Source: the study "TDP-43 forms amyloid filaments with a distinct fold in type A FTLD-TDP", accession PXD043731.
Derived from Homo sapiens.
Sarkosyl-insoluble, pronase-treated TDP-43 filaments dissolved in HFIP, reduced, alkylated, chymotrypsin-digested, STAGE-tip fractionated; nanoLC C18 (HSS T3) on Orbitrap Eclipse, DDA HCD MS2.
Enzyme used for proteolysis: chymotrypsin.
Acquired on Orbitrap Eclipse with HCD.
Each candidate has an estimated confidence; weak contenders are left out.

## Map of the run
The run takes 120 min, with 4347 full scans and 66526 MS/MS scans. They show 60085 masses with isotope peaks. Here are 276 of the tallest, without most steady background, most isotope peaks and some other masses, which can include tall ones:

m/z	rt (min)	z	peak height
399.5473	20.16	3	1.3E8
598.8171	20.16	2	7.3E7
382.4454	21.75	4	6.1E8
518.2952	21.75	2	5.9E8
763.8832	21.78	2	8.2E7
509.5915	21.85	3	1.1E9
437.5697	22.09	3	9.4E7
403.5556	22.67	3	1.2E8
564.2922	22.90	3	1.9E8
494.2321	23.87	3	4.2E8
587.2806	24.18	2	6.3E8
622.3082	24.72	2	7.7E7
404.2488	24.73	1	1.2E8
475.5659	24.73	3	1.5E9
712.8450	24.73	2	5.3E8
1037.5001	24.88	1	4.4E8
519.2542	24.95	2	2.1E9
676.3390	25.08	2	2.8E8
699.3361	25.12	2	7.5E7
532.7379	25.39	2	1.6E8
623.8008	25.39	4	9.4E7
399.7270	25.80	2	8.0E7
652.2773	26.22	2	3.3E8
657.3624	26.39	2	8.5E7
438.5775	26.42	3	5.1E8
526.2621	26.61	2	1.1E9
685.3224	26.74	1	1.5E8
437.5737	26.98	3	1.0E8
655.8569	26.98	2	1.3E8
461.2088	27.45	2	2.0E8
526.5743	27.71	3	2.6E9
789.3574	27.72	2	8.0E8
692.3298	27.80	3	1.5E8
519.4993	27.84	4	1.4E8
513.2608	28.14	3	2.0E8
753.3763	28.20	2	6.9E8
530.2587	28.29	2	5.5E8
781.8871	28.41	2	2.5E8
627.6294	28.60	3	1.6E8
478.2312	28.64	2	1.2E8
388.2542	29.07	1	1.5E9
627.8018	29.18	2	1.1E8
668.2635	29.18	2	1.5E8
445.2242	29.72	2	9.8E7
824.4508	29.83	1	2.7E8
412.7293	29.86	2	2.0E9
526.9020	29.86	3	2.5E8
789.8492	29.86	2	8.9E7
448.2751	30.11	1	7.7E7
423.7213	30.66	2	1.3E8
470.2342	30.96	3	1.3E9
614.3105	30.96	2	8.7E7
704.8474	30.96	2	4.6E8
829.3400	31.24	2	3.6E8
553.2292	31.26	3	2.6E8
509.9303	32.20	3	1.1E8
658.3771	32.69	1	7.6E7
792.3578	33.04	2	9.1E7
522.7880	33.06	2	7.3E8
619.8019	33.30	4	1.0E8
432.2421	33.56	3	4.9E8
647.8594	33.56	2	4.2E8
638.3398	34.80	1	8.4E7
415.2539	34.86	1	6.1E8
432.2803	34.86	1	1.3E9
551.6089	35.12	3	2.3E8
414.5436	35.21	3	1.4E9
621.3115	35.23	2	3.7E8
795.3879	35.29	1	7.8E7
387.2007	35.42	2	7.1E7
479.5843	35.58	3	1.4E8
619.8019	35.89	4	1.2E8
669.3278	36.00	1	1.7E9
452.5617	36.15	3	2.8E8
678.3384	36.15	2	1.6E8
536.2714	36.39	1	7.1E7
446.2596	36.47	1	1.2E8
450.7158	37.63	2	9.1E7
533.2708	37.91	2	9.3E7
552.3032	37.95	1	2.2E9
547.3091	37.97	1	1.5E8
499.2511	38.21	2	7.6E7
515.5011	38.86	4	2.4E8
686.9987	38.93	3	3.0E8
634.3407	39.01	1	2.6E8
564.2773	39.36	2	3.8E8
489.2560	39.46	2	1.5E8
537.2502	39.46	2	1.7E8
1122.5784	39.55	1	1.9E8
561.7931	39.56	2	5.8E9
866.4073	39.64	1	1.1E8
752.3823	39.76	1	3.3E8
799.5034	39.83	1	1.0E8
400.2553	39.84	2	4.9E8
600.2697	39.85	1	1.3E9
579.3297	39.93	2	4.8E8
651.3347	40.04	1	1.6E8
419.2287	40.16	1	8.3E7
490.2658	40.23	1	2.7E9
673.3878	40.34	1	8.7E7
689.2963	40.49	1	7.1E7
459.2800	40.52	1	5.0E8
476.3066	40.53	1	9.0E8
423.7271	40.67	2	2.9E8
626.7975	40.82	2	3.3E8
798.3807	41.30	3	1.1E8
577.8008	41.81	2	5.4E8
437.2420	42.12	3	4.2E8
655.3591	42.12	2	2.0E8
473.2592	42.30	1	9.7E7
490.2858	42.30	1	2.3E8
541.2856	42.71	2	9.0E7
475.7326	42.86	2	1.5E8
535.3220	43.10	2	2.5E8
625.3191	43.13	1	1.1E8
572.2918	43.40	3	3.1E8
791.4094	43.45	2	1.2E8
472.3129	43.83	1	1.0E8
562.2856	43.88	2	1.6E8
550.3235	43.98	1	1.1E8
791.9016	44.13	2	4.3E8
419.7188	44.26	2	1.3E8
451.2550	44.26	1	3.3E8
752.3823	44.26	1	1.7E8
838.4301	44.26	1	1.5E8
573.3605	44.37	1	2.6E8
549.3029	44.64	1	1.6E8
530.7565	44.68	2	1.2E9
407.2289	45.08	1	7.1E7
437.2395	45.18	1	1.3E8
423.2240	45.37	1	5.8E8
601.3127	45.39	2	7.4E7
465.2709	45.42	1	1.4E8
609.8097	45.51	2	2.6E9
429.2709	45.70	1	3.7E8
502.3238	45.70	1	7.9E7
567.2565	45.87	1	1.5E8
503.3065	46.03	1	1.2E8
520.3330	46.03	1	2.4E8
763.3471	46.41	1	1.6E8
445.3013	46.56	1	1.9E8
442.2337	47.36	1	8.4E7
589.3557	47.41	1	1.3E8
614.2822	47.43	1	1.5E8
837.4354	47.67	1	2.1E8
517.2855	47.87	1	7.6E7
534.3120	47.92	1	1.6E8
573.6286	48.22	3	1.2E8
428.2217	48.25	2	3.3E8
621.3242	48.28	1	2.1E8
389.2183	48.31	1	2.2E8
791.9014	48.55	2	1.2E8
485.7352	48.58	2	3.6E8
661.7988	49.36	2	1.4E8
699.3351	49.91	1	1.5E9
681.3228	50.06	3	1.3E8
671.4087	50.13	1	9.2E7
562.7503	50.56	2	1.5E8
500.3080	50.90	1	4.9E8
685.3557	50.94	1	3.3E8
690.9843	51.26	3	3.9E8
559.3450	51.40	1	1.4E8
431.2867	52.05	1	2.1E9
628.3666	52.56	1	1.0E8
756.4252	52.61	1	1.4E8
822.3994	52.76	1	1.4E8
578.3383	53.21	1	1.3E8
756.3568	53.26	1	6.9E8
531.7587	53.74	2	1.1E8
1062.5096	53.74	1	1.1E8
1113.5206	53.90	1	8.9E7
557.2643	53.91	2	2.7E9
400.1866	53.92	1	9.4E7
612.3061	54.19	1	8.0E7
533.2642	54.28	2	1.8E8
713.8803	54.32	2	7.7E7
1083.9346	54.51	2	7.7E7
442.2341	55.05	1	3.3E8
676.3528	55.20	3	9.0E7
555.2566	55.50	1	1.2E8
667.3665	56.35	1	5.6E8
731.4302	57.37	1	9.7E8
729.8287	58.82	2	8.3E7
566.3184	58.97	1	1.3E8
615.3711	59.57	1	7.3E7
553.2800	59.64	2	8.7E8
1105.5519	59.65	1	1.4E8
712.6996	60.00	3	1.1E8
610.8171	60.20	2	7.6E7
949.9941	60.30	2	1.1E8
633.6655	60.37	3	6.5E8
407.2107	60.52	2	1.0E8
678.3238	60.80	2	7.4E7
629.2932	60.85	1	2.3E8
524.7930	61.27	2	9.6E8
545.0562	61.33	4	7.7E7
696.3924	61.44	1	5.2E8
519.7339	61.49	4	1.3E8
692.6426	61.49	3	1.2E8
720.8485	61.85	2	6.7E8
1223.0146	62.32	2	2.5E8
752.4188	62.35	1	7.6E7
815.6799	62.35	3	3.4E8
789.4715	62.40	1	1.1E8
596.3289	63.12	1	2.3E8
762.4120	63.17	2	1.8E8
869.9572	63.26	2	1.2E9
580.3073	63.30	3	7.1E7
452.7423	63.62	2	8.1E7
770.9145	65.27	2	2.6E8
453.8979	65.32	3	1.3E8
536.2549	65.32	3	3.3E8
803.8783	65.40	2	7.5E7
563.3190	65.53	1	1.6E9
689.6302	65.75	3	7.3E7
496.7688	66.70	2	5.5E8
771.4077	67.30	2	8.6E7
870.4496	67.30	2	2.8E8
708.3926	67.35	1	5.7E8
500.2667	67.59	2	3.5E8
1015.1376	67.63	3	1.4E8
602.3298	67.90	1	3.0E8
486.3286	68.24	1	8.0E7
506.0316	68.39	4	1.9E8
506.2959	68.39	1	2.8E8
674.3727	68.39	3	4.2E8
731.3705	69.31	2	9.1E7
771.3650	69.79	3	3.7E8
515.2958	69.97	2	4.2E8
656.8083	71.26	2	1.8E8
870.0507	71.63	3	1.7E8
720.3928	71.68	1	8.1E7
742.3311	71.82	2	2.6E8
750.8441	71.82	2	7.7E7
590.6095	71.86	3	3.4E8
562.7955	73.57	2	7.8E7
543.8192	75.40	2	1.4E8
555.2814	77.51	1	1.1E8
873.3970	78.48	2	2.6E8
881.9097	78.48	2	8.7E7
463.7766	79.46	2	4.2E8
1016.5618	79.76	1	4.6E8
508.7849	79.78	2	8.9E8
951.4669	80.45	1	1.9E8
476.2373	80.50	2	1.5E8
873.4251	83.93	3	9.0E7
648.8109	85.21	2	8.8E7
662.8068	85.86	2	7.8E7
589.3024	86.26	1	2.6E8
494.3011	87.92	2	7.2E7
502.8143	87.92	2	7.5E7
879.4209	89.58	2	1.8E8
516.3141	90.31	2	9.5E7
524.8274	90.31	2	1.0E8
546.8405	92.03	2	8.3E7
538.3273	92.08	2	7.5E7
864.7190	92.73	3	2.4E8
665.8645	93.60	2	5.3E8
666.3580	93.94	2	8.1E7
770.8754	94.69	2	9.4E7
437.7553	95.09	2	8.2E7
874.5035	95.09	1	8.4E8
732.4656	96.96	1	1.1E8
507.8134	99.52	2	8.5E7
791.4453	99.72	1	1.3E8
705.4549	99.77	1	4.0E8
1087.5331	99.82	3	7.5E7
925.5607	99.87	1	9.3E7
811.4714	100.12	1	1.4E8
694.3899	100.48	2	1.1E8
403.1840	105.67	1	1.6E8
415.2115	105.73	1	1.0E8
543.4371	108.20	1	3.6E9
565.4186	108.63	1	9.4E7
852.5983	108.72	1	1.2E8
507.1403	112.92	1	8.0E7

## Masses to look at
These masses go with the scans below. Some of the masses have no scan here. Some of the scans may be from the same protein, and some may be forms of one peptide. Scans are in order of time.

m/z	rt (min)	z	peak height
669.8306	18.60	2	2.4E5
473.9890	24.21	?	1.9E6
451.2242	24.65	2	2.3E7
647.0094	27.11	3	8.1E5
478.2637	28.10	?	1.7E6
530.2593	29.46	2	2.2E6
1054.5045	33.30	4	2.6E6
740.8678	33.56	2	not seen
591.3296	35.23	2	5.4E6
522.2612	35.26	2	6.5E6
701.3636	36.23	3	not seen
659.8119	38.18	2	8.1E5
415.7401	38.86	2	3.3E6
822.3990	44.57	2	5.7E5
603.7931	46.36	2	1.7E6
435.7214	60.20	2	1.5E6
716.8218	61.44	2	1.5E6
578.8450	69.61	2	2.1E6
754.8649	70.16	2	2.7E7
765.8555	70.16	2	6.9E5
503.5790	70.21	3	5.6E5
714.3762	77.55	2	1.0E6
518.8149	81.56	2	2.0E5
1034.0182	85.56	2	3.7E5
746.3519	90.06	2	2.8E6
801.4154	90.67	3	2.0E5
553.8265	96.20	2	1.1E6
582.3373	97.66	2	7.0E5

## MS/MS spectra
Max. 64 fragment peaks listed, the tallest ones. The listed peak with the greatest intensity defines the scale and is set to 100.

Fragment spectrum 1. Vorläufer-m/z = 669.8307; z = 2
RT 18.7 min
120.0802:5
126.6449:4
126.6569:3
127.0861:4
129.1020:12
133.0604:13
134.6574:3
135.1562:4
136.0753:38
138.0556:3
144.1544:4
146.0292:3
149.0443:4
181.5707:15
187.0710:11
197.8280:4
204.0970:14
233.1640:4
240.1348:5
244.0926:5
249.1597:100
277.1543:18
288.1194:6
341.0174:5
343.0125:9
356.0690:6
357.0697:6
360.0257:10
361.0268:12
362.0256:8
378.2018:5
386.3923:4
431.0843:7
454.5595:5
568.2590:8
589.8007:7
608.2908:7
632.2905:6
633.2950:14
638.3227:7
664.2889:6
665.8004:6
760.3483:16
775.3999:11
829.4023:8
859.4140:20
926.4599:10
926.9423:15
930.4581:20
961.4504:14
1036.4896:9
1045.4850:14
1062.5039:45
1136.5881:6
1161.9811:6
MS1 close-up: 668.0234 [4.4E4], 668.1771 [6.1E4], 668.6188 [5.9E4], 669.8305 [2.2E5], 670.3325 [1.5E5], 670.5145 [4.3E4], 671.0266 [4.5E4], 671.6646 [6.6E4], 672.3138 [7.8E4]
Ion assignments:
* 133.0604 = y(1) +N
* 204.0970 = y(2) +A
* 775.3999 = y(7)
* 961.4504 = y(9) +GE
* 1062.5039 = y(10) +T
* 277.1543 = b(2) +YI
* 378.2018 = b(3) +T
* 1036.4896 = b(9)
* 187.0710 = y(2)-NH3
* 1045.4850 = y(10)-NH3
* 249.1597 = a(2)
* 288.1194 = internal-TGE
* 136.0753 = immonium Y
Assignment: YITGESKEQVAN
Chance of being right: 0.80
Could also be: YITGETKDQVAN - 0.10
Another sequence also explains some of the peaks.

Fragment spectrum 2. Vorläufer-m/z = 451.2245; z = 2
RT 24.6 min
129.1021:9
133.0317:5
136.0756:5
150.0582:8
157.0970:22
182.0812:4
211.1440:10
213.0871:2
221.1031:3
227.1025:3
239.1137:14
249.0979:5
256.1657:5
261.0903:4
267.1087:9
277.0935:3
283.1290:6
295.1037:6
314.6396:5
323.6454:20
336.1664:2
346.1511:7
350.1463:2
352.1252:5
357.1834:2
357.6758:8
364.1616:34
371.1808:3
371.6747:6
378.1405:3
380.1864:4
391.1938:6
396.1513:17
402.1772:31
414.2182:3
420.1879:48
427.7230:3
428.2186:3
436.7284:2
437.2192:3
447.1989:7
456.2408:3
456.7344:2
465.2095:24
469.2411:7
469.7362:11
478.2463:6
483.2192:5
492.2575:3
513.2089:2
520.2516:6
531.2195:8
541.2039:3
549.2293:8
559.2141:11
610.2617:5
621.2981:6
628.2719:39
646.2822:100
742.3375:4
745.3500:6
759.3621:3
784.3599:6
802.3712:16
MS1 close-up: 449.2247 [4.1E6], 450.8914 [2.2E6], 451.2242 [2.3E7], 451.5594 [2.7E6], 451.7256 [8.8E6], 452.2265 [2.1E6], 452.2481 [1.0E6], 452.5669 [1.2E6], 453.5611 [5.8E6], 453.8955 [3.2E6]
Ion assignments:
* 182.0812 = y(1) +Y
* 283.1290 = y(2) +T
* 420.1879 = y(3) +H
* 549.2293 = y(4) +E
* 646.2822 = y(5) +P
* 323.6454 = y(5)^2
* 745.3500 = y(6) +V
* 802.3712 = y(7) +G
* 157.0970 = b(2) +VG
* 256.1657 = b(3) +V
* 402.1772 = y(3)-H2O
* 531.2195 = y(4)-H2O
* 628.2719 = y(5)-H2O
* 314.6396 = y(5)-H2O^2
* 784.3599 = y(7)-H2O
* 129.1021 = a(2)
* 221.1031 = internal-HT-H2O
* 227.1025 = internal-PE
* 239.1137 = internal-HT
* 249.0979 = internal-EH-H2O
* 267.1087 = internal-EH
* 346.1511 = internal-PEH-H2O
* 364.1616 = internal-PEH
* 465.2095 = internal-PEHT
* 136.0756 = immonium Y
Assignment: VGVPEHTY
Chance of being right: 0.99
Protein: Thy-1 membrane glycoprotein (THY1, P04216)

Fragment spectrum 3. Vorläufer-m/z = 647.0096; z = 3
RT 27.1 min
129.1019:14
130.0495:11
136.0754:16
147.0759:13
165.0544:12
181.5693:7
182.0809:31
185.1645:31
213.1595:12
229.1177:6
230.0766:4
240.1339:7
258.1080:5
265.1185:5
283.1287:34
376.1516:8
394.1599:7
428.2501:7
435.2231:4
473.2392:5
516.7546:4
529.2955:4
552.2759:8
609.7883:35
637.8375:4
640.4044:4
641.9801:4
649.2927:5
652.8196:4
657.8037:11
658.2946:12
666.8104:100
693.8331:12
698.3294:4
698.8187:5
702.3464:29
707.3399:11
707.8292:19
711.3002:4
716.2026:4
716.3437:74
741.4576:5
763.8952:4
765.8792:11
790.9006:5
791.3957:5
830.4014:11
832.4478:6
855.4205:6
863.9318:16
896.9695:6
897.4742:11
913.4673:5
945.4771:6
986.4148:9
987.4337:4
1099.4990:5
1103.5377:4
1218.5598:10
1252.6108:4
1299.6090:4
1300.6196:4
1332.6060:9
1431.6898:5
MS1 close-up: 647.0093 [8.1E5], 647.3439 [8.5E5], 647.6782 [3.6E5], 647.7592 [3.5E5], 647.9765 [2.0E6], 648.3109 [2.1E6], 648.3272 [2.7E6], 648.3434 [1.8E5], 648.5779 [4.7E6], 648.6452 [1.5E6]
Ion assignments:
* 147.0759 = y(1) +Q
* 986.4148 = y(8)
* 1099.4990 = y(9) +I
* 1299.6090 = y(11) +TV
* 763.8952 = y(13)^2 +KV
* 863.9318 = y(15)^2 +AE
* 913.4673 = y(16)^2 +V
* 213.1595 = b(2) +LV
* 640.4044 = b(6)
* 741.4576 = b(7) +T
* 832.4478 = b(15)^2
* 896.9695 = b(16)^2 +E
* 130.0495 = y(1)-NH3
* 258.1080 = y(2)-H2O
* 855.4205 = y(15)-NH3^2
* 185.1645 = a(2)
* 897.4742 = b(16)^2 M+1
* 1300.6196 = y(11) M+1
Assignment: LVAEKVTVITKHNDDEQ
Chance of being right: 0.99
Protein: Heat shock protein HSP 90-alpha (HSP90AA1, P07900) (or a close relative)

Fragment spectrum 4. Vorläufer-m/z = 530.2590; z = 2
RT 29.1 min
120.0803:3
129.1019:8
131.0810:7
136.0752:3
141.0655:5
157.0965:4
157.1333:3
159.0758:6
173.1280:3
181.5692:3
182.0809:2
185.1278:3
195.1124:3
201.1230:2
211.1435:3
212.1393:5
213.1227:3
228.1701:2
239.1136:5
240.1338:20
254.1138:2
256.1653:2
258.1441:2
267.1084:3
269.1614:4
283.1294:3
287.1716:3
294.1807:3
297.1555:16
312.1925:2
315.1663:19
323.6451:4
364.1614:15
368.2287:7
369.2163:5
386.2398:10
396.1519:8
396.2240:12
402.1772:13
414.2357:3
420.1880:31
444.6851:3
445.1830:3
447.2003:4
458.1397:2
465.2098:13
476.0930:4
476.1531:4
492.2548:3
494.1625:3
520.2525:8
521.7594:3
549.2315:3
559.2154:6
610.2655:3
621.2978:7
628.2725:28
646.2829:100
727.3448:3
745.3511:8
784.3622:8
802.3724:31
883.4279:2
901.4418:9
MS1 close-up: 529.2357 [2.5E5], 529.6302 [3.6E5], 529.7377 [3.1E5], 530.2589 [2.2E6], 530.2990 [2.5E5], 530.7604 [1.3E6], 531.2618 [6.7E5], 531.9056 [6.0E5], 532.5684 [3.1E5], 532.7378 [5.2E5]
Compared with scan 2, the neutral mass is about 158.07 Da heavier. Shared peaks include scan 2's y(1), y(2), y(3), y(4), y(5), y(5)^2, y(6) and y(7). Moved by the same mass: that scan's b(2) to 315.1663 (b(4) here), b(3) to 414.2357 (b(5) here).
Ion assignments:
* 182.0809 = y(1) +Y
* 283.1294 = y(2) +T
* 420.1880 = y(3) +H
* 549.2315 = y(4) +E
* 646.2829 = y(5) +P
* 323.6451 = y(5)^2
* 745.3511 = y(6) +V
* 802.3724 = y(7) +G
* 901.4418 = y(8) +V
* 159.0758 = b(2) +GT
* 258.1441 = b(3) +V
* 315.1663 = b(4) +G
* 414.2357 = b(5) +V
* 402.1772 = y(3)-H2O
* 628.2725 = y(5)-H2O
* 727.3448 = y(6)-H2O
* 784.3622 = y(7)-H2O
* 883.4279 = y(8)-H2O
* 141.0655 = b(2)-H2O
* 240.1338 = b(3)-H2O
* 297.1555 = b(4)-H2O
* 396.2240 = b(5)-H2O
* 131.0810 = a(2)
* 287.1716 = a(4)
* 386.2398 = a(5)
* 129.1019 = internal-VG-CO
* 157.0965 = internal-VG
* 173.1280 = internal-TV-CO
* 201.1230 = internal-TV
* 239.1136 = internal-HT
* 256.1653 = internal-VGV
* 267.1084 = internal-EH
* 364.1614 = internal-PEH
* 465.2098 = internal-PEHT
* 136.0752 = immonium Y
Assignment: GTVGVPEHTY
Chance of being right: 0.99
Protein: Thy-1 membrane glycoprotein (THY1, P04216)

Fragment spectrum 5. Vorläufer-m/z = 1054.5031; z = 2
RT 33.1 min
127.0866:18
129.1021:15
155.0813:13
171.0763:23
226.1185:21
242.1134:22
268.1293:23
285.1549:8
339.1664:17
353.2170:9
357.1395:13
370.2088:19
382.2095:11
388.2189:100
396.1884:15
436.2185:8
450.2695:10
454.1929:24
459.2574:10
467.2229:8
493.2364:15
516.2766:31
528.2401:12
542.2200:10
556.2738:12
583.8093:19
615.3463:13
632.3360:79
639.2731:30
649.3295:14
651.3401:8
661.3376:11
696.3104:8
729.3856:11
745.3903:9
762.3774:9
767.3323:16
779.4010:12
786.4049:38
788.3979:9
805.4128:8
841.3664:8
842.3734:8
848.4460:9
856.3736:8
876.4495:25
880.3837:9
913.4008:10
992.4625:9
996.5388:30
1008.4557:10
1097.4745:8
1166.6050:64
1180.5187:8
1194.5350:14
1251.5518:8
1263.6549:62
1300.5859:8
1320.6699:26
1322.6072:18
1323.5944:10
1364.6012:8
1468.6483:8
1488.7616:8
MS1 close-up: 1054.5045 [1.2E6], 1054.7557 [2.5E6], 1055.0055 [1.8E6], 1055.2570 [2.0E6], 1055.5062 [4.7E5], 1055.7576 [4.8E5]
Ion assignments: no assignments
Assignment: no peptide assigned

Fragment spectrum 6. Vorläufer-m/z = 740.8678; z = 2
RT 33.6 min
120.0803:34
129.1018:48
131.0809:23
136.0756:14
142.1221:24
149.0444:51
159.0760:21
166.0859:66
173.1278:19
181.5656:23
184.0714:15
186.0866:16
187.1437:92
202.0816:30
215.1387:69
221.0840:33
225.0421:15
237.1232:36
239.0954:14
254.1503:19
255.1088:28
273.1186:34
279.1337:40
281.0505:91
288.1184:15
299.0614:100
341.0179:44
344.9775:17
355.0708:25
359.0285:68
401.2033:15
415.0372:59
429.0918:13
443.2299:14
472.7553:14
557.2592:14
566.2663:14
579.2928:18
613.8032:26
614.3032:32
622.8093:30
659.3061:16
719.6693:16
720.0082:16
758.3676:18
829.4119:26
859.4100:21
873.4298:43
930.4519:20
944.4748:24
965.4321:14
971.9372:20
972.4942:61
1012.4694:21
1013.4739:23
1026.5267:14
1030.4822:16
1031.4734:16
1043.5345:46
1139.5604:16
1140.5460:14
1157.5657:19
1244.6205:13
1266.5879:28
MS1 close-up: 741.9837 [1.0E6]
Ion assignments:
* 166.0859 = y(1) +F
* 237.1232 = y(2) +A
* 1266.5879 = y(12)
* 215.1387 = b(2) +IT
* 401.2033 = b(4) +GE
* 873.4298 = b(8)
* 972.4942 = b(9) +V
* 1043.5345 = b(10) +A
* 579.2928 = b(11)^2 +N
* 1244.6205 = b(12) +S
* 622.8093 = b(12)^2
* 254.1503 = b(3)-H2O
* 1139.5604 = b(11)-H2O
* 1140.5460 = b(11)-NH3
* 613.8032 = b(12)-H2O^2
* 187.1437 = a(2)
* 255.1088 = internal-ANS-H2O
* 273.1186 = internal-ANS
* 288.1184 = internal-TGE
* 120.0803 = immonium F
* 614.3032 = b(12)-H2O^2 M+1
Assignment: ITGESKEQVANSAF
Chance of being right: 0.80
Could also be: ITGETKDQVANSAF - 0.10
Another sequence also explains some of the peaks.

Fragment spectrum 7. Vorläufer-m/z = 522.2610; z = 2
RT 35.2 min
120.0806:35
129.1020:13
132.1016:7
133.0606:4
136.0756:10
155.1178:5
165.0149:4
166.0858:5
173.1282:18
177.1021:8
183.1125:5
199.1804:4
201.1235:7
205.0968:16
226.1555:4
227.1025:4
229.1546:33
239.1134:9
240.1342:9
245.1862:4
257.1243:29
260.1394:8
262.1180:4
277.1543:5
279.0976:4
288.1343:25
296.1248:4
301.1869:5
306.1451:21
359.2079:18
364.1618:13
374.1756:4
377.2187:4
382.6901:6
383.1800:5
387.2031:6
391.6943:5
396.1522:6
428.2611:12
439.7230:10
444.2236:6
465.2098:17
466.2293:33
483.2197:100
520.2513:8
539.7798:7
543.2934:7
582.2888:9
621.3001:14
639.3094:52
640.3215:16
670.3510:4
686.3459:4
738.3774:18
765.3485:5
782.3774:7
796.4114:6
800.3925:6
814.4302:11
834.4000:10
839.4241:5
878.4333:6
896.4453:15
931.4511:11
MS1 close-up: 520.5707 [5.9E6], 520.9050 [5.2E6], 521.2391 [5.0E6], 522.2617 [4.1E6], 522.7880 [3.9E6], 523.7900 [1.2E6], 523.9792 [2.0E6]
Ion assignments:
* 257.1243 = y(2) +HT
* 483.2197 = y(4) +PE
* 582.2888 = y(5) +V
* 639.3094 = y(6) +G
* 738.3774 = y(7) +V
* 839.4241 = y(8) +T
* 896.4453 = y(9) +G
* 205.0968 = b(2) +FG
* 306.1451 = b(3) +T
* 239.1134 = y(2)-H2O
* 465.2098 = y(4)-H2O
* 621.3001 = y(6)-H2O
* 878.4333 = y(9)-H2O
* 439.7230 = y(9)-H2O^2
* 288.1343 = b(3)-H2O
* 387.2031 = b(4)-H2O
* 444.2236 = b(5)-H2O
* 543.2934 = b(6)-H2O
* 177.1021 = a(2)
* 173.1282 = internal-TV-CO
* 183.1125 = internal-TV-H2O
* 201.1235 = internal-TV
* 227.1025 = internal-PE
* 364.1618 = internal-PEH
* 120.0806 = immonium F
Assignment: FGTVGVPEHT
Chance of being right: 0.99
Protein: Thy-1 membrane glycoprotein (THY1, P04216)

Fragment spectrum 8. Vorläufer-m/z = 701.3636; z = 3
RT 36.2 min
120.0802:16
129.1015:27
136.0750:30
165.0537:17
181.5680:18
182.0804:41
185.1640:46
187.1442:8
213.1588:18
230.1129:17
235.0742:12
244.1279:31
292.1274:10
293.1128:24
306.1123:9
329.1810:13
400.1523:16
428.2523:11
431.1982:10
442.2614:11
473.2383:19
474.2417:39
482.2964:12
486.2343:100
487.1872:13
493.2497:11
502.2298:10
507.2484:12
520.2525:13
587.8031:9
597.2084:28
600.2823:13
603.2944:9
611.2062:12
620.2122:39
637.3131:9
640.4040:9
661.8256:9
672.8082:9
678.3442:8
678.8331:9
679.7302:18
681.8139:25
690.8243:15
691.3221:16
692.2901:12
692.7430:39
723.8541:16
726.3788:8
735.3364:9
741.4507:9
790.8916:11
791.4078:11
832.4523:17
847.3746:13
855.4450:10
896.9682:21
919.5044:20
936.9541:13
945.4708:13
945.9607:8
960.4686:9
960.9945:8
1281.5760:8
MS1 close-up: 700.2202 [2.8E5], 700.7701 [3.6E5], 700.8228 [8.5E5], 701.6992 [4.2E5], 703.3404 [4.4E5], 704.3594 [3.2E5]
Compared with scan 3, this peptide measures about 163.06 Da heavier. Shared peaks include that scan's b(2), b(6), b(7), b(15)^2 and b(16)^2. Shifted by that mass, divided by the ion's charge: scan 3's y(15)^2 to 945.4708 (y(16)^2 here).
Ion assignments:
* 182.0804 = y(1) +Y
* 945.4708 = y(16)^2
* 213.1588 = b(2) +LV
* 640.4040 = b(6)
* 741.4507 = b(7) +T
* 832.4523 = b(15)^2
* 896.9682 = b(16)^2 +E
* 960.9945 = b(17)^2 +Q
* 292.1274 = y(2)-H2O
* 293.1128 = y(2)-NH3
* 672.8082 = y(11)-NH3^2
* 936.9541 = y(16)-NH3^2
* 185.1640 = a(2)
* 329.1810 = internal-AEK
* 428.2523 = internal-VAEK
* 136.0750 = immonium Y
Assignment: LVAEKVTVITKHNDDEQY
Chance of being right: 0.90
Protein: Heat shock protein HSP 90-alpha (HSP90AA1, P07900) (or a close relative)

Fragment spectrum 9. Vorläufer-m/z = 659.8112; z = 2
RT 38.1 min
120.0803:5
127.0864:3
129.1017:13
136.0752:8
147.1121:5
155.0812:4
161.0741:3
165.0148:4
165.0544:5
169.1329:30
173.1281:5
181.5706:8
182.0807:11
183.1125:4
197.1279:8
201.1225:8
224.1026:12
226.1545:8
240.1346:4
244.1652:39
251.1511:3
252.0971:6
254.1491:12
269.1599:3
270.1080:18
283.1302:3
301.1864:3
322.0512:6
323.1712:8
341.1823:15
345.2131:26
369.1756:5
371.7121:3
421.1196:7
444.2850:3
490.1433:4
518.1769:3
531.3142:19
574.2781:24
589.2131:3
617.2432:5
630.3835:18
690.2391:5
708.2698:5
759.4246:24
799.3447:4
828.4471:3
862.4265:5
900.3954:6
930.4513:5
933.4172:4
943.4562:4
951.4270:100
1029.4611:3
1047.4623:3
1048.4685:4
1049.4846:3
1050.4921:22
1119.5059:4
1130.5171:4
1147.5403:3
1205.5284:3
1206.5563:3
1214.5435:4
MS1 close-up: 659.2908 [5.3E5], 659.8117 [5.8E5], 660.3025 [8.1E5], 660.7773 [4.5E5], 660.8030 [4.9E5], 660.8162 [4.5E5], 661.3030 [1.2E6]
Ion assignments:
* 182.0807 = y(1) +Y
* 283.1302 = y(2) +T
* 799.3447 = y(7)
* 900.3954 = y(8) +T
* 1047.4623 = y(9) +F
* 1205.5284 = y(11) +SA
* 201.1225 = b(2) +LS
* 1029.4611 = y(9)-H2O
* 183.1125 = b(2)-H2O
* 254.1491 = b(3)-H2O
* 173.1281 = a(2)
* 244.1652 = a(3)
* 120.0803 = immonium F
* 136.0752 = immonium Y
Assignment: LSAFTSKDEGTY
Chance of being right: 0.98
Protein: Thy-1 membrane glycoprotein (THY1, P04216)

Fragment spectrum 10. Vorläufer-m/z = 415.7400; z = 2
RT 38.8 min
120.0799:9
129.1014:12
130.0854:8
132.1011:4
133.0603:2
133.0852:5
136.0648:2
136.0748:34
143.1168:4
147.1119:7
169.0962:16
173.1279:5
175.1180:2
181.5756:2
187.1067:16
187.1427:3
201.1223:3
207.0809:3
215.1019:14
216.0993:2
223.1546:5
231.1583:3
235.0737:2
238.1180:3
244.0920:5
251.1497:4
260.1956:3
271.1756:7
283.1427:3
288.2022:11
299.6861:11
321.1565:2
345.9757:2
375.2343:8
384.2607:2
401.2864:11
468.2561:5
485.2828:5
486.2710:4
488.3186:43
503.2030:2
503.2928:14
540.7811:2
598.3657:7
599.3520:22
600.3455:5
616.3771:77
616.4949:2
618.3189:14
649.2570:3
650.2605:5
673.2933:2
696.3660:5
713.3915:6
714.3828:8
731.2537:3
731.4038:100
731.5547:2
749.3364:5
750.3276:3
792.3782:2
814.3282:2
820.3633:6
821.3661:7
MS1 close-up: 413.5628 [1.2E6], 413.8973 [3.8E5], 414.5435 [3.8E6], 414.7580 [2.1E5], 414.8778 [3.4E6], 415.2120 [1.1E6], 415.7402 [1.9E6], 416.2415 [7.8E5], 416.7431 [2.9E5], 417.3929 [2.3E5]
Ion assignments:
* 132.1011 = y(1) +L
* 288.2022 = y(2) +R
* 401.2864 = y(3) +L
* 488.3186 = y(4) +S
* 616.3771 = y(5) +Q
* 731.4038 = y(6) +D
* 215.1019 = b(2) +VD
* 271.1756 = y(2)-NH3
* 384.2607 = y(3)-NH3
* 598.3657 = y(5)-H2O
* 599.3520 = y(5)-NH3
* 299.6861 = y(5)-H2O^2
* 713.3915 = y(6)-H2O
* 714.3828 = y(6)-NH3
* 187.1067 = a(2)
* 173.1279 = internal-SL-CO
* 201.1223 = internal-SL
* 216.0993 = internal-QS
* 244.0920 = internal-DQ
* 485.2828 = internal-QSLR
Assignment: VDQSLRL
Chance of being right: 0.99
Protein: Thy-1 membrane glycoprotein (THY1, P04216)

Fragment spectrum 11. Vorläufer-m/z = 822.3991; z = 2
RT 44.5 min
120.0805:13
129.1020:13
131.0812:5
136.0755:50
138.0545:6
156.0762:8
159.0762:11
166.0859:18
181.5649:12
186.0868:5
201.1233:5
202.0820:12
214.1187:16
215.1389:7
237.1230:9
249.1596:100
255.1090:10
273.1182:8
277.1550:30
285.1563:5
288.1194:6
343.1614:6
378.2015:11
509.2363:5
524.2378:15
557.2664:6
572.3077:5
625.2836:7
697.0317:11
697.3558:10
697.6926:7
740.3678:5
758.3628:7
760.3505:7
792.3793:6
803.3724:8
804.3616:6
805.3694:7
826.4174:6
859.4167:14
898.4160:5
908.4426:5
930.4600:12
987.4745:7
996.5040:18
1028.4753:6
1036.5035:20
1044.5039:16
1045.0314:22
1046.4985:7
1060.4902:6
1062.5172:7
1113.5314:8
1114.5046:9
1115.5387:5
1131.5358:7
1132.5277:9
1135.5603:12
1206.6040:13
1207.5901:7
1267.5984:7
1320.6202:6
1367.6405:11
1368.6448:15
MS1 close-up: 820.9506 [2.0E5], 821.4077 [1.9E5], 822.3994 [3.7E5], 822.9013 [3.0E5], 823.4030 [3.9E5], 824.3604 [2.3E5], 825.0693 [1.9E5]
Ion assignments:
* 166.0859 = y(1) +F
* 237.1230 = y(2) +A
* 509.2363 = y(5) +ANS
* 1367.6405 = y(13)
* 277.1550 = b(2) +YI
* 378.2015 = b(3) +T
* 908.4426 = b(8)
* 1036.5035 = b(9) +Q
* 1135.5603 = b(10) +V
* 1206.6040 = b(11) +A
* 1320.6202 = b(12) +N
* 1062.5172 = y(10)-H2O
* 625.2836 = y(12)-NH3^2
* 249.1596 = a(2)
* 131.0812 = internal-TG-CO
* 159.0762 = internal-TG
* 186.0868 = internal-AN
* 202.0820 = internal-NS
* 215.1389 = internal-IT
* 255.1090 = internal-ANS-H2O
* 273.1182 = internal-ANS
* 285.1563 = internal-VAN
* 288.1194 = internal-TGE
* 120.0805 = immonium F
* 136.0755 = immonium Y
* 1368.6448 = y(13) M+1
Assignment: YITGESKEQVANSAF
Chance of being right: 0.80
Could also be: YITGETKDQVANSAF - 0.10
Another sequence also explains some of the peaks.

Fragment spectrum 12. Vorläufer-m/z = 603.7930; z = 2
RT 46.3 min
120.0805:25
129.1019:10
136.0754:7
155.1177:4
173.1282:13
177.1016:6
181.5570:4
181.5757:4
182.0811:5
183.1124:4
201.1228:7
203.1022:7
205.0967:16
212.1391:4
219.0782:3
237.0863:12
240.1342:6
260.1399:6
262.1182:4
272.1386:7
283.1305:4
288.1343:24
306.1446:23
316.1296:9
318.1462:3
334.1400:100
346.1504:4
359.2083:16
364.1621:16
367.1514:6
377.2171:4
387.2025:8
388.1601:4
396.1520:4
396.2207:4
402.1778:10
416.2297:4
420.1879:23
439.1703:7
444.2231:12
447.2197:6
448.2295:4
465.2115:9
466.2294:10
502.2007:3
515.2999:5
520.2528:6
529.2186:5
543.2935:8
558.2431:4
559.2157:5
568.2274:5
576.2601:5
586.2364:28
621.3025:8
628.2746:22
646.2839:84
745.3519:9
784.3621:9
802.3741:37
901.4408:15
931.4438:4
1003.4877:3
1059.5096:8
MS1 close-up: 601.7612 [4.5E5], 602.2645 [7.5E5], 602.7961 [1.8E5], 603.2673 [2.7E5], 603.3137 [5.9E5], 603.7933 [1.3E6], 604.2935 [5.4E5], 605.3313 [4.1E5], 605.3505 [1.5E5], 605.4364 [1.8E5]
Relative to scan 4, this peptide measures about 147.07 Da heavier. Recurring here: scan 4's y(1), y(2), y(3), y(5), y(6), y(7) and y(8). Shifted by that mass: that scan's b(2) to 306.1446 (b(3) here).
Ion assignments:
* 182.0811 = y(1) +Y
* 283.1305 = y(2) +T
* 420.1879 = y(3) +H
* 646.2839 = y(5) +PE
* 745.3519 = y(6) +V
* 802.3741 = y(7) +G
* 901.4408 = y(8) +V
* 1059.5096 = y(10) +GT
* 205.0967 = b(2) +FG
* 306.1446 = b(3) +T
* 402.1778 = y(3)-H2O
* 628.2746 = y(5)-H2O
* 784.3621 = y(7)-H2O
* 288.1343 = b(3)-H2O
* 387.2025 = b(4)-H2O
* 444.2231 = b(5)-H2O
* 543.2935 = b(6)-H2O
* 177.1016 = a(2)
* 173.1282 = internal-TV-CO
* 183.1124 = internal-TV-H2O
* 201.1228 = internal-TV
* 346.1504 = internal-PEH-H2O
* 364.1621 = internal-PEH
* 465.2115 = internal-PEHT
* 120.0805 = immonium F
* 136.0754 = immonium Y
Assignment: FGTVGVPEHTY
Chance of being right: 0.99
Protein: Thy-1 membrane glycoprotein (THY1, P04216)

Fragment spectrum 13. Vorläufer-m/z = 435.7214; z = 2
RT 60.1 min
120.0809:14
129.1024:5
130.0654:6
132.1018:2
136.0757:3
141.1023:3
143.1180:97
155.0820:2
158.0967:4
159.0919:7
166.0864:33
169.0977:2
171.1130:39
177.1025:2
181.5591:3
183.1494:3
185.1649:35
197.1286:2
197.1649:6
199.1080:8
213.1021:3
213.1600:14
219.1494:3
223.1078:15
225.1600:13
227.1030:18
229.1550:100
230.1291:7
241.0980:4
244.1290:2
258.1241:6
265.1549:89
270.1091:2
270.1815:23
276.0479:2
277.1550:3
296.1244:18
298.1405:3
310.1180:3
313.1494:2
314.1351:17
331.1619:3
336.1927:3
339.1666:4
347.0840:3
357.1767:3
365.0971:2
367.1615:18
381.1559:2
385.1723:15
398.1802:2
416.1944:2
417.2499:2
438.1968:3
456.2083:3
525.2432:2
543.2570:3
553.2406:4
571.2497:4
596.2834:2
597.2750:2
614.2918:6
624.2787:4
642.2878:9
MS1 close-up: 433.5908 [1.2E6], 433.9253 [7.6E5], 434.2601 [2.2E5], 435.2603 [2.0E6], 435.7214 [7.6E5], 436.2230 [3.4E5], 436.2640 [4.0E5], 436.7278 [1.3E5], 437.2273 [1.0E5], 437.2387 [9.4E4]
Ion assignments:
* 132.1018 = y(1) +L
* 229.1550 = y(2) +P
* 258.1241 = b(2) +WA
* 571.2497 = b(5) +PES
* 642.2878 = b(6) +A
* 553.2406 = b(5)-H2O
* 624.2787 = b(6)-H2O
* 230.1291 = a(2)
* 543.2570 = a(5)
* 614.2918 = a(6)
* 159.0919 = immonium W
Assignment: WAPESAPL
Chance of being right: 0.95
Protein: Cofilin-1 (CFL1, P23528) (or a close relative)

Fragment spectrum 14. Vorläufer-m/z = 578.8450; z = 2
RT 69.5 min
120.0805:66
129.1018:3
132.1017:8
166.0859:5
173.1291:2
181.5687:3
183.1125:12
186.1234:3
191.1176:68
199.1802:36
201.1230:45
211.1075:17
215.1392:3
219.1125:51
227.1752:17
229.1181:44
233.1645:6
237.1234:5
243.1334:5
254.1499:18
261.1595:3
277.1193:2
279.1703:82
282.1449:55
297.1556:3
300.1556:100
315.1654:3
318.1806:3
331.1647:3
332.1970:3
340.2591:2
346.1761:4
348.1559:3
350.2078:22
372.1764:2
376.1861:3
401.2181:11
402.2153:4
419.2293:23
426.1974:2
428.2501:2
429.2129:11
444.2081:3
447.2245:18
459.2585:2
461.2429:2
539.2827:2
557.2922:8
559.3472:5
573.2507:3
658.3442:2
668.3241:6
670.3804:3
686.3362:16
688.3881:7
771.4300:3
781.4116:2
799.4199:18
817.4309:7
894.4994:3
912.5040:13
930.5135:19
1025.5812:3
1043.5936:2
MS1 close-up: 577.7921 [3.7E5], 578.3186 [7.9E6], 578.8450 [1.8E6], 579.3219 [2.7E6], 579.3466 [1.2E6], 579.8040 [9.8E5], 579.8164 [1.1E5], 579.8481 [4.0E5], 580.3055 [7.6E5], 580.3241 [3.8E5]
Ion assignments:
* 132.1017 = y(1) +L
* 559.3472 = y(5)
* 688.3881 = y(6) +E
* 817.4309 = y(7) +E
* 930.5135 = y(8) +L
* 1043.5936 = y(9) +I
* 227.1752 = b(2) +II
* 340.2591 = b(3) +L
* 912.5040 = b(8)
* 1025.5812 = b(9) +I
* 670.3804 = y(6)-H2O
* 799.4199 = y(7)-H2O
* 894.4994 = b(8)-H2O
* 199.1802 = a(2)
Assignment: IILEEGKEIL
Chance of being right: 0.99
Protein: Cofilin-1 (CFL1, P23528)

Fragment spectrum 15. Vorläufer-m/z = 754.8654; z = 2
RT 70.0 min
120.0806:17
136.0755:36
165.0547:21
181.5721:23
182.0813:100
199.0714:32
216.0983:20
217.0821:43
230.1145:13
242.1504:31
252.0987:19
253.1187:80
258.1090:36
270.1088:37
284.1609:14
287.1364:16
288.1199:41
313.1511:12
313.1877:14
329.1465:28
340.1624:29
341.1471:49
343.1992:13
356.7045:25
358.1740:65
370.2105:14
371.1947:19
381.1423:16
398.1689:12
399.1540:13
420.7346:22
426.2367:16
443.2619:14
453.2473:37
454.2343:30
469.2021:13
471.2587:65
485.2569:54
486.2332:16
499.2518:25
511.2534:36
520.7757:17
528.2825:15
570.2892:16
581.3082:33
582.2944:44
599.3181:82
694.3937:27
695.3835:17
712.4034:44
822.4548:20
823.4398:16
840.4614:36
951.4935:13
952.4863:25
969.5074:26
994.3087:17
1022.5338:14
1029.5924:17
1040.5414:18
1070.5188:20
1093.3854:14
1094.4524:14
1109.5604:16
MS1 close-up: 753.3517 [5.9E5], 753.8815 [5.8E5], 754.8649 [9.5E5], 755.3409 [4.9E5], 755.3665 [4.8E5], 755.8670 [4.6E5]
Ion assignments:
* 182.0813 = y(1) +Y
* 253.1187 = y(2) +A
* 216.0983 = b(2) +QS
* 287.1364 = b(3) +A
* 358.1740 = b(4) +A
* 471.2587 = b(5) +I
* 528.2825 = b(6) +G
* 599.3181 = b(7) +A
* 712.4034 = b(8) +L
* 840.4614 = b(9) +Q
* 969.5074 = b(10) +E
* 1040.5414 = b(11) +A
* 199.0714 = b(2)-NH3
* 270.1088 = b(3)-NH3
* 340.1624 = b(4)-H2O
* 341.1471 = b(4)-NH3
* 453.2473 = b(5)-H2O
* 454.2343 = b(5)-NH3
* 511.2534 = b(6)-NH3
* 581.3082 = b(7)-H2O
* 582.2944 = b(7)-NH3
* 694.3937 = b(8)-H2O
* 822.4548 = b(9)-H2O
* 823.4398 = b(9)-NH3
* 951.4935 = b(10)-H2O
* 952.4863 = b(10)-NH3
* 1022.5338 = b(11)-H2O
* 1109.5604 = b(12)-H2O
* 443.2619 = a(5)
* 217.0821 = internal-SE
* 230.1145 = internal-SAA
* 242.1504 = internal-LQ
* 258.1090 = internal-QE
* 288.1199 = internal-EAS
* 313.1877 = internal-ALQ
* 329.1465 = internal-QEA
* 343.1992 = internal-SAAI
* 370.2105 = internal-GALQ
* 371.1947 = internal-LQE
* 136.0755 = immonium Y
Assignment: QSAAIGALQEASEAY
Chance of being right: 0.99
Protein: Histone H3.3 (H3-3A, P84243) (or a close relative)

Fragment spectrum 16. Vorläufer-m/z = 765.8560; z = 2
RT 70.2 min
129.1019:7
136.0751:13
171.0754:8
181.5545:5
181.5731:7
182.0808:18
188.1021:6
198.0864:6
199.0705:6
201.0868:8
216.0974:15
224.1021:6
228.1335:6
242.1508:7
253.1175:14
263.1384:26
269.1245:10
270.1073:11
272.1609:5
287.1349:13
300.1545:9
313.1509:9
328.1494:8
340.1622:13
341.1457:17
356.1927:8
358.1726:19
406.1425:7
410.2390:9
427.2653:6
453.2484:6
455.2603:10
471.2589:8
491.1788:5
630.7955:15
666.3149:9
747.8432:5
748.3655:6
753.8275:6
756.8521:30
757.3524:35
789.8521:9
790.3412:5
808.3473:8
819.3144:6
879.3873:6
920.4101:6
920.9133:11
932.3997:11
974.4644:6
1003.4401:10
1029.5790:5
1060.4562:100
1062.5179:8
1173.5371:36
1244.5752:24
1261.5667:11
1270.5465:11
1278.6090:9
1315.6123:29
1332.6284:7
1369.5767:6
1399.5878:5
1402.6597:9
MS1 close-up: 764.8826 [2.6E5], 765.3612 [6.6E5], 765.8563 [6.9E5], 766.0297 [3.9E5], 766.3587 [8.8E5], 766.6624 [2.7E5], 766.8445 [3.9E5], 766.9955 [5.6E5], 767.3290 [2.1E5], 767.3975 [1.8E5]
Compared with scan 15, the neutral mass is about 21.98 Da heavier. Shared peaks include that scan's b(2), b(3), b(4), b(5), y(1) and y(2).
Ion assignments:
* 182.0808 = y(1) +Y
* 253.1175 = y(2) +A
* 491.1788 = y(4) +SE[Cation:Na]
* 819.3144 = y(7) +QEA
* 932.3997 = y(8) +L
* 1003.4401 = y(9) +A
* 1060.4562 = y(10) +G
* 1173.5371 = y(11) +I
* 1244.5752 = y(12) +A
* 1315.6123 = y(13) +A
* 1402.6597 = y(14) +S
* 216.0974 = b(2) +QS
* 287.1349 = b(3) +A
* 358.1726 = b(4) +A
* 471.2589 = b(5) +I
* 1278.6090 = b(13)
* 198.0864 = b(2)-H2O
* 199.0705 = b(2)-NH3
* 269.1245 = b(3)-H2O
* 270.1073 = b(3)-NH3
* 340.1622 = b(4)-H2O
* 341.1457 = b(4)-NH3
* 453.2484 = b(5)-H2O
* 1261.5667 = b(13)-NH3
* 1332.6284 = b(14)-NH3
* 188.1021 = a(2)
* 756.8521 = prec-H2O^2
* 757.3524 = prec-NH3^2
* 201.0868 = internal-EA
* 242.1508 = internal-LQ
* 136.0751 = immonium Y
Assignment: QSAAIGALQEASEAY with a sodium ion in place of a proton (+21.982 Da); the site is not settled
Chance of being right: 0.90
Protein: Histone H3.3 (H3-3A, P84243) (or a close relative)

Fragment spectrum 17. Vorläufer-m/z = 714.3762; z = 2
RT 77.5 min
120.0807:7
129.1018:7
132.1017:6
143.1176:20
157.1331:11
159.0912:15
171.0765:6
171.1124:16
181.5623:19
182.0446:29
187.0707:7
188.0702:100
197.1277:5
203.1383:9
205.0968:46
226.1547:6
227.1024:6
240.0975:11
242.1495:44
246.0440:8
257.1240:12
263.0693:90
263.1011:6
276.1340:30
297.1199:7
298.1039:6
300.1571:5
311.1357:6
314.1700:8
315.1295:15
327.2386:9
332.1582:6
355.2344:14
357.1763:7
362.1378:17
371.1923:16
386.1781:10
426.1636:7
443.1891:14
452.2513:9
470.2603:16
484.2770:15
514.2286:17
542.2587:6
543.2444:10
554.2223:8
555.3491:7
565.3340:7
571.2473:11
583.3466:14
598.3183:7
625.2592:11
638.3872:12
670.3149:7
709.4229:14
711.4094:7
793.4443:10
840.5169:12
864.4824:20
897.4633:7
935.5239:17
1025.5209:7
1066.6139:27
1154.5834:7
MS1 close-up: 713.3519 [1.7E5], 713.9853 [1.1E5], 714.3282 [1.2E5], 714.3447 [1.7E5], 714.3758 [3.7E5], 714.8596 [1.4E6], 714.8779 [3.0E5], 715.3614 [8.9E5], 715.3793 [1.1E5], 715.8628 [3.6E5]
Ion assignments:
* 132.1017 = y(1) +L
* 203.1383 = y(2) +A
* 840.5169 = y(8)
* 1066.6139 = y(10) +PE
* 583.3466 = y(11)^2 +V
* 263.0693 = b(2) +DM[Oxidation]
* 362.1378 = b(3) +V
* 1154.5834 = b(10)
* 371.1923 = y(4)-H2O
* 484.2770 = y(5)-H2O
* 300.1571 = internal-IDA
* 452.2513 = internal-PEPK
* 565.3340 = internal-PEPKI
* 638.3872 = internal-PKIIDA
Assignment: DM[Oxidation]VPEPKIIDAAL
Chance of being right: 0.99
Protein: Cytochrome c oxidase subunit 5A, mitochondrial (COX5A, P20674)

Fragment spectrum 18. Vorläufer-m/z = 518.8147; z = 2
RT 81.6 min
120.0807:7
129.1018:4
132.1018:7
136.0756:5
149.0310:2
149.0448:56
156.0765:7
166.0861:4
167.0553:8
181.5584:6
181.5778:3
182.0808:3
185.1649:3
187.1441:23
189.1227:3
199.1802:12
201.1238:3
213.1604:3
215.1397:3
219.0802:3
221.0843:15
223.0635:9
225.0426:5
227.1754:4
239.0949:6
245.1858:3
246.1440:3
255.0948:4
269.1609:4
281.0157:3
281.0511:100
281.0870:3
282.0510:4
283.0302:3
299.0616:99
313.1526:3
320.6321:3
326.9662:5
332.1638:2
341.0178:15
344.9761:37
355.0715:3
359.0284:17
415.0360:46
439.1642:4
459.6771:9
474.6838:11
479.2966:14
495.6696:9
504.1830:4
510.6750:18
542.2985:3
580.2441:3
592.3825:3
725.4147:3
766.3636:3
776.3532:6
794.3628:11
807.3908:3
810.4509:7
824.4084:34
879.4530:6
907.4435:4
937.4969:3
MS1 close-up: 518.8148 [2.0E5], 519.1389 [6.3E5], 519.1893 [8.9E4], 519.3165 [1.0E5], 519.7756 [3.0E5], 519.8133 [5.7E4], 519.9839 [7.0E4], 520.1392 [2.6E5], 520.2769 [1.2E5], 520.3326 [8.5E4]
Ion assignments:
* 156.0765 = y(1) +H
* 269.1609 = y(2) +L
* 479.2966 = y(4) +PI
* 592.3825 = y(5) +I
* 810.4509 = y(7) +AM[Oxidation]
* 227.1754 = b(2) +IL
* 199.1802 = a(2)
Assignment: ILAM[Oxidation]IPILH
Chance of being right: 0.45
Could also be: SLMLLIPHI - 0.10
Another sequence also explains some of the peaks.
Protein: Cytochrome b (MT-CYB, P00156), if the peptide is right

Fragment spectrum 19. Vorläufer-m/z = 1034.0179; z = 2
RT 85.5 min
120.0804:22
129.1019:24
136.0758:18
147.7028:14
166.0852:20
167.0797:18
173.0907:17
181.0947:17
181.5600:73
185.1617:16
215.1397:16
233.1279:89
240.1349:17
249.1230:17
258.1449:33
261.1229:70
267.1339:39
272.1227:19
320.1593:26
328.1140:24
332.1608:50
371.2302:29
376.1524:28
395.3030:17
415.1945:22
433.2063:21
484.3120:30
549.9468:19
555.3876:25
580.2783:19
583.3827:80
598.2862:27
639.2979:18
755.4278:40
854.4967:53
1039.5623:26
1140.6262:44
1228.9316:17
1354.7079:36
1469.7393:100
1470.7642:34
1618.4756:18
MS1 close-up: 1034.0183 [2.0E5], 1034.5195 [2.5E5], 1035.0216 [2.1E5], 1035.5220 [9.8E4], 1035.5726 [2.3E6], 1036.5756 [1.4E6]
Ion assignments:
* 166.0852 = y(1) +F
* 267.1339 = y(2) +T
* 598.2862 = y(5) +PYA
* 258.1449 = b(2) +KE
* 371.2302 = b(3) +I
* 484.3120 = b(4) +L
* 583.3827 = b(5) +V
* 755.4278 = b(7) +GD
* 854.4967 = b(8) +V
* 1039.5623 = b(10) +GQ
* 1140.6262 = b(11) +T
* 1354.7079 = b(13) +VD
* 1469.7393 = b(14) +D
* 249.1230 = y(2)-H2O
* 320.1593 = y(3)-H2O
* 580.2783 = y(5)-H2O
* 240.1349 = b(2)-H2O
* 555.3876 = a(5)
* 173.0907 = internal-AT
* 233.1279 = internal-PY-CO
* 261.1229 = internal-PY
* 272.1227 = internal-VGD
* 328.1140 = internal-DDP
* 332.1608 = internal-PYA
* 376.1524 = internal-DPY
* 433.2063 = internal-PYAT
* 120.0804 = immonium F
* 136.0758 = immonium Y
Assignment: KEILVGDVGQTVDDPYATF
Chance of being right: 0.99
Protein: Cofilin-1 (CFL1, P23528)

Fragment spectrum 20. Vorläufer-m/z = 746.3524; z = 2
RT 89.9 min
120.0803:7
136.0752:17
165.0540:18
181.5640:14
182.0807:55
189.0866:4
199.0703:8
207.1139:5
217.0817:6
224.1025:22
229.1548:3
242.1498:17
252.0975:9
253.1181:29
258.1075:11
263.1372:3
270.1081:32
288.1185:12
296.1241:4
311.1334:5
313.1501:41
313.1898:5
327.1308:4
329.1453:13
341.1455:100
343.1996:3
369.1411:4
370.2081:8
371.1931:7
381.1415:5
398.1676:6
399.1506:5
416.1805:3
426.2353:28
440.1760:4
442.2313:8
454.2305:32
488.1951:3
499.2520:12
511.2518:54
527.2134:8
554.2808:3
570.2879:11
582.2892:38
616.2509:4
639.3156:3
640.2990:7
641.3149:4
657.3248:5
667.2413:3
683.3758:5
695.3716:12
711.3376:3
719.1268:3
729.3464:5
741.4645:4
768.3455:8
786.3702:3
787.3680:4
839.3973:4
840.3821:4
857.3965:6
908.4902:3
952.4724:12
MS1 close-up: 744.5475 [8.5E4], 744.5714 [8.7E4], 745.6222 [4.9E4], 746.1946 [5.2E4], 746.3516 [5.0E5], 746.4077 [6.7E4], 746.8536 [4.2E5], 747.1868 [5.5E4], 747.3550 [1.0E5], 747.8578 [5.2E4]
Against scan 15, this peptide measures about 17.03 Da lighter. Recurring here: that scan's y(1) and y(2). Moved by the same mass: that scan's b(2) to 199.0703, b(3) to 270.1081, b(4) to 341.1455, b(5) to 454.2305, b(6) to 511.2518.
Ion assignments:
* 182.0807 = y(1) +Y
* 253.1181 = y(2) +A
* 199.0703 = b(2) +[Gln->pyro-Glu]-QS
* 270.1081 = b(3) +A
* 341.1455 = b(4) +A
* 454.2305 = b(5) +I
* 511.2518 = b(6) +G
* 582.2892 = b(7) +A
* 695.3716 = b(8) +L
* 952.4724 = b(10) +QE
* 252.0975 = b(3)-H2O
* 313.1501 = a(4)
* 426.2353 = a(5)
* 189.0866 = internal-SE-CO
* 217.0817 = internal-SE
* 242.1498 = internal-LQ
* 258.1075 = internal-QE
* 288.1185 = internal-EAS
* 311.1334 = internal-QEA-H2O
* 329.1453 = internal-QEA
* 343.1996 = internal-SAAI
* 370.2081 = internal-GALQ
* 371.1931 = internal-LQE
* 416.1805 = internal-QEAS
* 442.2313 = internal-ALQE
* 136.0752 = immonium Y
Assignment: [Gln->pyro-Glu]-QSAAIGALQEASEAY
Chance of being right: 0.99
Protein: Histone H3.3 (H3-3A, P84243) (or a close relative)

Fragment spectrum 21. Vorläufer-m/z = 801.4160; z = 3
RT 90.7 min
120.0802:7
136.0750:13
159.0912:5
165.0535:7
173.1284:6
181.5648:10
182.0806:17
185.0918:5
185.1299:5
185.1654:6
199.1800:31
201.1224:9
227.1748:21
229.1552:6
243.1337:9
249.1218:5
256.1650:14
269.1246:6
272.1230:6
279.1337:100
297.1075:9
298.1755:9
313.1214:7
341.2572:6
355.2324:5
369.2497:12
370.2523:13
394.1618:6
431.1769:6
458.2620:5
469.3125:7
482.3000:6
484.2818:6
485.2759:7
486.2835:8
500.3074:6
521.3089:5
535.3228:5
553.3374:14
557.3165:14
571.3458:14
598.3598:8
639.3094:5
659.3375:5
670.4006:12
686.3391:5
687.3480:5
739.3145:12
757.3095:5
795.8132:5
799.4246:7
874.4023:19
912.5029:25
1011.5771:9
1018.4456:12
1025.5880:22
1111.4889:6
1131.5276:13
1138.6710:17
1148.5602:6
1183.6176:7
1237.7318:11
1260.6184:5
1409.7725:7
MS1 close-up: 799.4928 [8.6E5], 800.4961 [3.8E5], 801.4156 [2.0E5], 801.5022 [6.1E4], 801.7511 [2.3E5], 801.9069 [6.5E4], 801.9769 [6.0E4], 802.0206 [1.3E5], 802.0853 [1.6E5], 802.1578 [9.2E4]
Against scan 14, the neutral mass is about 1245.55 Da heavier. The peaks in common include that scan's b(2), b(8) and b(9).
Ion assignments:
* 182.0806 = y(1) +Y
* 279.1337 = y(2) +P
* 394.1618 = y(3) +D
* 227.1748 = b(2) +II
* 912.5029 = b(8)
* 1025.5880 = b(9) +I
* 1138.6710 = b(10) +L
* 1237.7318 = b(11) +V
* 1409.7725 = b(13) +GD
* 199.1800 = a(2)
* 272.1230 = internal-VGD
* 431.1769 = internal-TVDD
* 136.0750 = immonium Y
Assignment: IILEEGKEILVGDVGQTVDDPY
Chance of being right: 0.90
Protein: Cofilin-1 (CFL1, P23528)

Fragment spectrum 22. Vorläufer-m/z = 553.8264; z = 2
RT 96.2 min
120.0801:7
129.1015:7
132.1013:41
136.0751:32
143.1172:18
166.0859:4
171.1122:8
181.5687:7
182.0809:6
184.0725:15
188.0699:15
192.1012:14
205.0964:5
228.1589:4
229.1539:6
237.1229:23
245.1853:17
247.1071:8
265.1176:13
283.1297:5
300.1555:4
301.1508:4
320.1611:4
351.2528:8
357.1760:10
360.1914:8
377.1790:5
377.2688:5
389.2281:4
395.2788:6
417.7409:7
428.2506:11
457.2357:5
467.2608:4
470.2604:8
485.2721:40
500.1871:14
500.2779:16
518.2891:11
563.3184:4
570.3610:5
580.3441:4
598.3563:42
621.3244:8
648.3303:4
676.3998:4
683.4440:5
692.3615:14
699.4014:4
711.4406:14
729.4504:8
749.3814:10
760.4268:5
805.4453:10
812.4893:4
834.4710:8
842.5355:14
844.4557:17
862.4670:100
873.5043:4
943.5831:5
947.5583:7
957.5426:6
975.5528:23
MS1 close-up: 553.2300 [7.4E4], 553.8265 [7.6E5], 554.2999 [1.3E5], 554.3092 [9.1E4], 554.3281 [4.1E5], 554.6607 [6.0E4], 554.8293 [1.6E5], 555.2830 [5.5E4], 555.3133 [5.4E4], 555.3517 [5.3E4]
Ion assignments:
* 132.1013 = y(1) +L
* 245.1853 = y(2) +L
* 729.4504 = y(7)
* 842.5355 = y(8) +I
* 943.5831 = y(9) +T
* 265.1176 = b(2) +YT
* 621.3244 = b(5) +IKD
* 692.3615 = b(6) +A
* 805.4453 = b(7) +L
* 862.4670 = b(8) +G
* 975.5528 = b(9) +L
* 711.4406 = y(7)-H2O
* 247.1071 = b(2)-H2O
* 360.1914 = b(3)-H2O
* 844.4557 = b(8)-H2O
* 957.5426 = b(9)-H2O
* 237.1229 = a(2)
* 834.4710 = a(8)
* 947.5583 = a(9)
* 143.1172 = internal-LG-CO
* 171.1122 = internal-LG
* 300.1555 = internal-DAL
* 357.1760 = internal-DALG
* 428.2506 = internal-IKDA
* 136.0751 = immonium Y
Assignment: YTIKDALGLL
Chance of being right: 0.99
Protein: Cytochrome b (MT-CYB, P00156)

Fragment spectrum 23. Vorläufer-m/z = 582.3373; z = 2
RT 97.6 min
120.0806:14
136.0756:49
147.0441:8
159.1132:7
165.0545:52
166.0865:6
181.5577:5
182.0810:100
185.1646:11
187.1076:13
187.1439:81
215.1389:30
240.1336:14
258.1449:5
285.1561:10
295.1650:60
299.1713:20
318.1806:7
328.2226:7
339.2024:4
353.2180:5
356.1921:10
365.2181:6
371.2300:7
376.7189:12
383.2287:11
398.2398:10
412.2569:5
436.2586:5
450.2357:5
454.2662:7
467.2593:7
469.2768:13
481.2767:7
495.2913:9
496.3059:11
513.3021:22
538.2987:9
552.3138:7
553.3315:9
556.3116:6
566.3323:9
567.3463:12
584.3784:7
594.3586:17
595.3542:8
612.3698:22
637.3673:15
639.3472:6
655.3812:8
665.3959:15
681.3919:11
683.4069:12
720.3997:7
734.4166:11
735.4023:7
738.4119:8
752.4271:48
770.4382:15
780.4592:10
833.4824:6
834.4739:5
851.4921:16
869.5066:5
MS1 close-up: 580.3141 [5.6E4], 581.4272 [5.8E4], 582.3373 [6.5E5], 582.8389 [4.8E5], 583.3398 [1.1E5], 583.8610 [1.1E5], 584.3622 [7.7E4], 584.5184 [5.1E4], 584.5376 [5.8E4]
Ion assignments:
* 182.0810 = y(1) +Y
* 295.1650 = y(2) +L
* 215.1389 = b(2) +TI
* 328.2226 = b(3) +I
* 513.3021 = b(5) +GQ
* 612.3698 = b(6) +V
* 683.4069 = b(7) +A
* 770.4382 = b(8) +S
* 869.5066 = b(9) +V
* 495.2913 = b(5)-H2O
* 594.3586 = b(6)-H2O
* 665.3959 = b(7)-H2O
* 752.4271 = b(8)-H2O
* 851.4921 = b(9)-H2O
* 187.1439 = a(2)
* 584.3784 = a(6)
* 159.1132 = internal-SV-CO
* 187.1076 = internal-SV
* 240.1336 = internal-VAS-H2O
* 258.1449 = internal-VAS
* 285.1561 = internal-GQV
* 299.1713 = internal-IGQ
* 356.1921 = internal-GQVA
* 371.2300 = internal-ASVL
* 398.2398 = internal-IGQV
* 412.2569 = internal-IIGQ
* 136.0756 = immonium Y
Assignment: TIIGQVASVLY
Chance of being right: 0.99
Protein: Cytochrome b (MT-CYB, P00156)

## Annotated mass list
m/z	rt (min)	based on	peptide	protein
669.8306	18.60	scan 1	YITGESKEQVAN (uncertain)	-
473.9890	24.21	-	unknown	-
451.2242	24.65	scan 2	VGVPEHTY	THY1
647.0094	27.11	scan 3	LVAEKVTVITKHNDDEQ	HSP90AA1 (or a close relative)
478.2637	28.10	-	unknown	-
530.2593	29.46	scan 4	GTVGVPEHTY	THY1
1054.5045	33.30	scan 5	unknown	-
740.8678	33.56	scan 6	ITGESKEQVANSAF (uncertain)	-
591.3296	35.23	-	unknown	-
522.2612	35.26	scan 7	FGTVGVPEHT	THY1
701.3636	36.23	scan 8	LVAEKVTVITKHNDDEQY	HSP90AA1 (or a close relative)
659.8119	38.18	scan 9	LSAFTSKDEGTY	THY1
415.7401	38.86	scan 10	VDQSLRL	THY1
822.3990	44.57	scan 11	YITGESKEQVANSAF (uncertain)	-
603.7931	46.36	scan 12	FGTVGVPEHTY	THY1
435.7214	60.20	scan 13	WAPESAPL	CFL1 (or a close relative)
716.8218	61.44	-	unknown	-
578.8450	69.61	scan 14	IILEEGKEIL	CFL1
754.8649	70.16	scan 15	QSAAIGALQEASEAY	H3-3A (or a close relative)
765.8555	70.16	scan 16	QSAAIGALQEASEAY and a sodium ion in place of a proton (+21.982 Da), position not fixed by the fragments	H3-3A (or a close relative)
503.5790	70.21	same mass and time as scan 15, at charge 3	QSAAIGALQEASEAY	H3-3A (or a close relative)
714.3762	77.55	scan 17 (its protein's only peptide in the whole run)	DM[Oxidation]VPEPKIIDAAL	COX5A (rests on one peptide)
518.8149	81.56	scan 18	ILAM[Oxidation]IPILH (only a guess)	MT-CYB, if the peptide is right
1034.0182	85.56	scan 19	KEILVGDVGQTVDDPYATF	CFL1
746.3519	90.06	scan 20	[Gln->pyro-Glu]-QSAAIGALQEASEAY	H3-3A (or a close relative)
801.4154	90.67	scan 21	IILEEGKEILVGDVGQTVDDPY	CFL1
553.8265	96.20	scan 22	YTIKDALGLL	MT-CYB
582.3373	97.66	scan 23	TIIGQVASVLY	MT-CYB

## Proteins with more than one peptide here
- Scans 2, 4, 7, 9, 10 and 12: 6 peptides of Thy-1 membrane glycoprotein (THY1, P04216). These scans cover residues 30-36, 64-74 and 91-102 of its 161 residues.
- Scans 3 and 8: 2 peptides of Heat shock protein HSP 90-alpha (HSP90AA1, P07900). These scans cover residues 143-160 of its 732 residues. Each could also come from a close relative.
- Scans 13, 14, 19 and 21: 4 peptides of Cofilin-1 (CFL1, P23528). These scans cover residues 47-71 and 104-111 of its 166 residues. 1 of the peptides could also come from a close relative.
- Scans 22 and 23: 2 peptides of Cytochrome b (MT-CYB, P00156). These scans cover residues 224-233 and 348-358 of its 380 residues. Scan 18 may belong here too.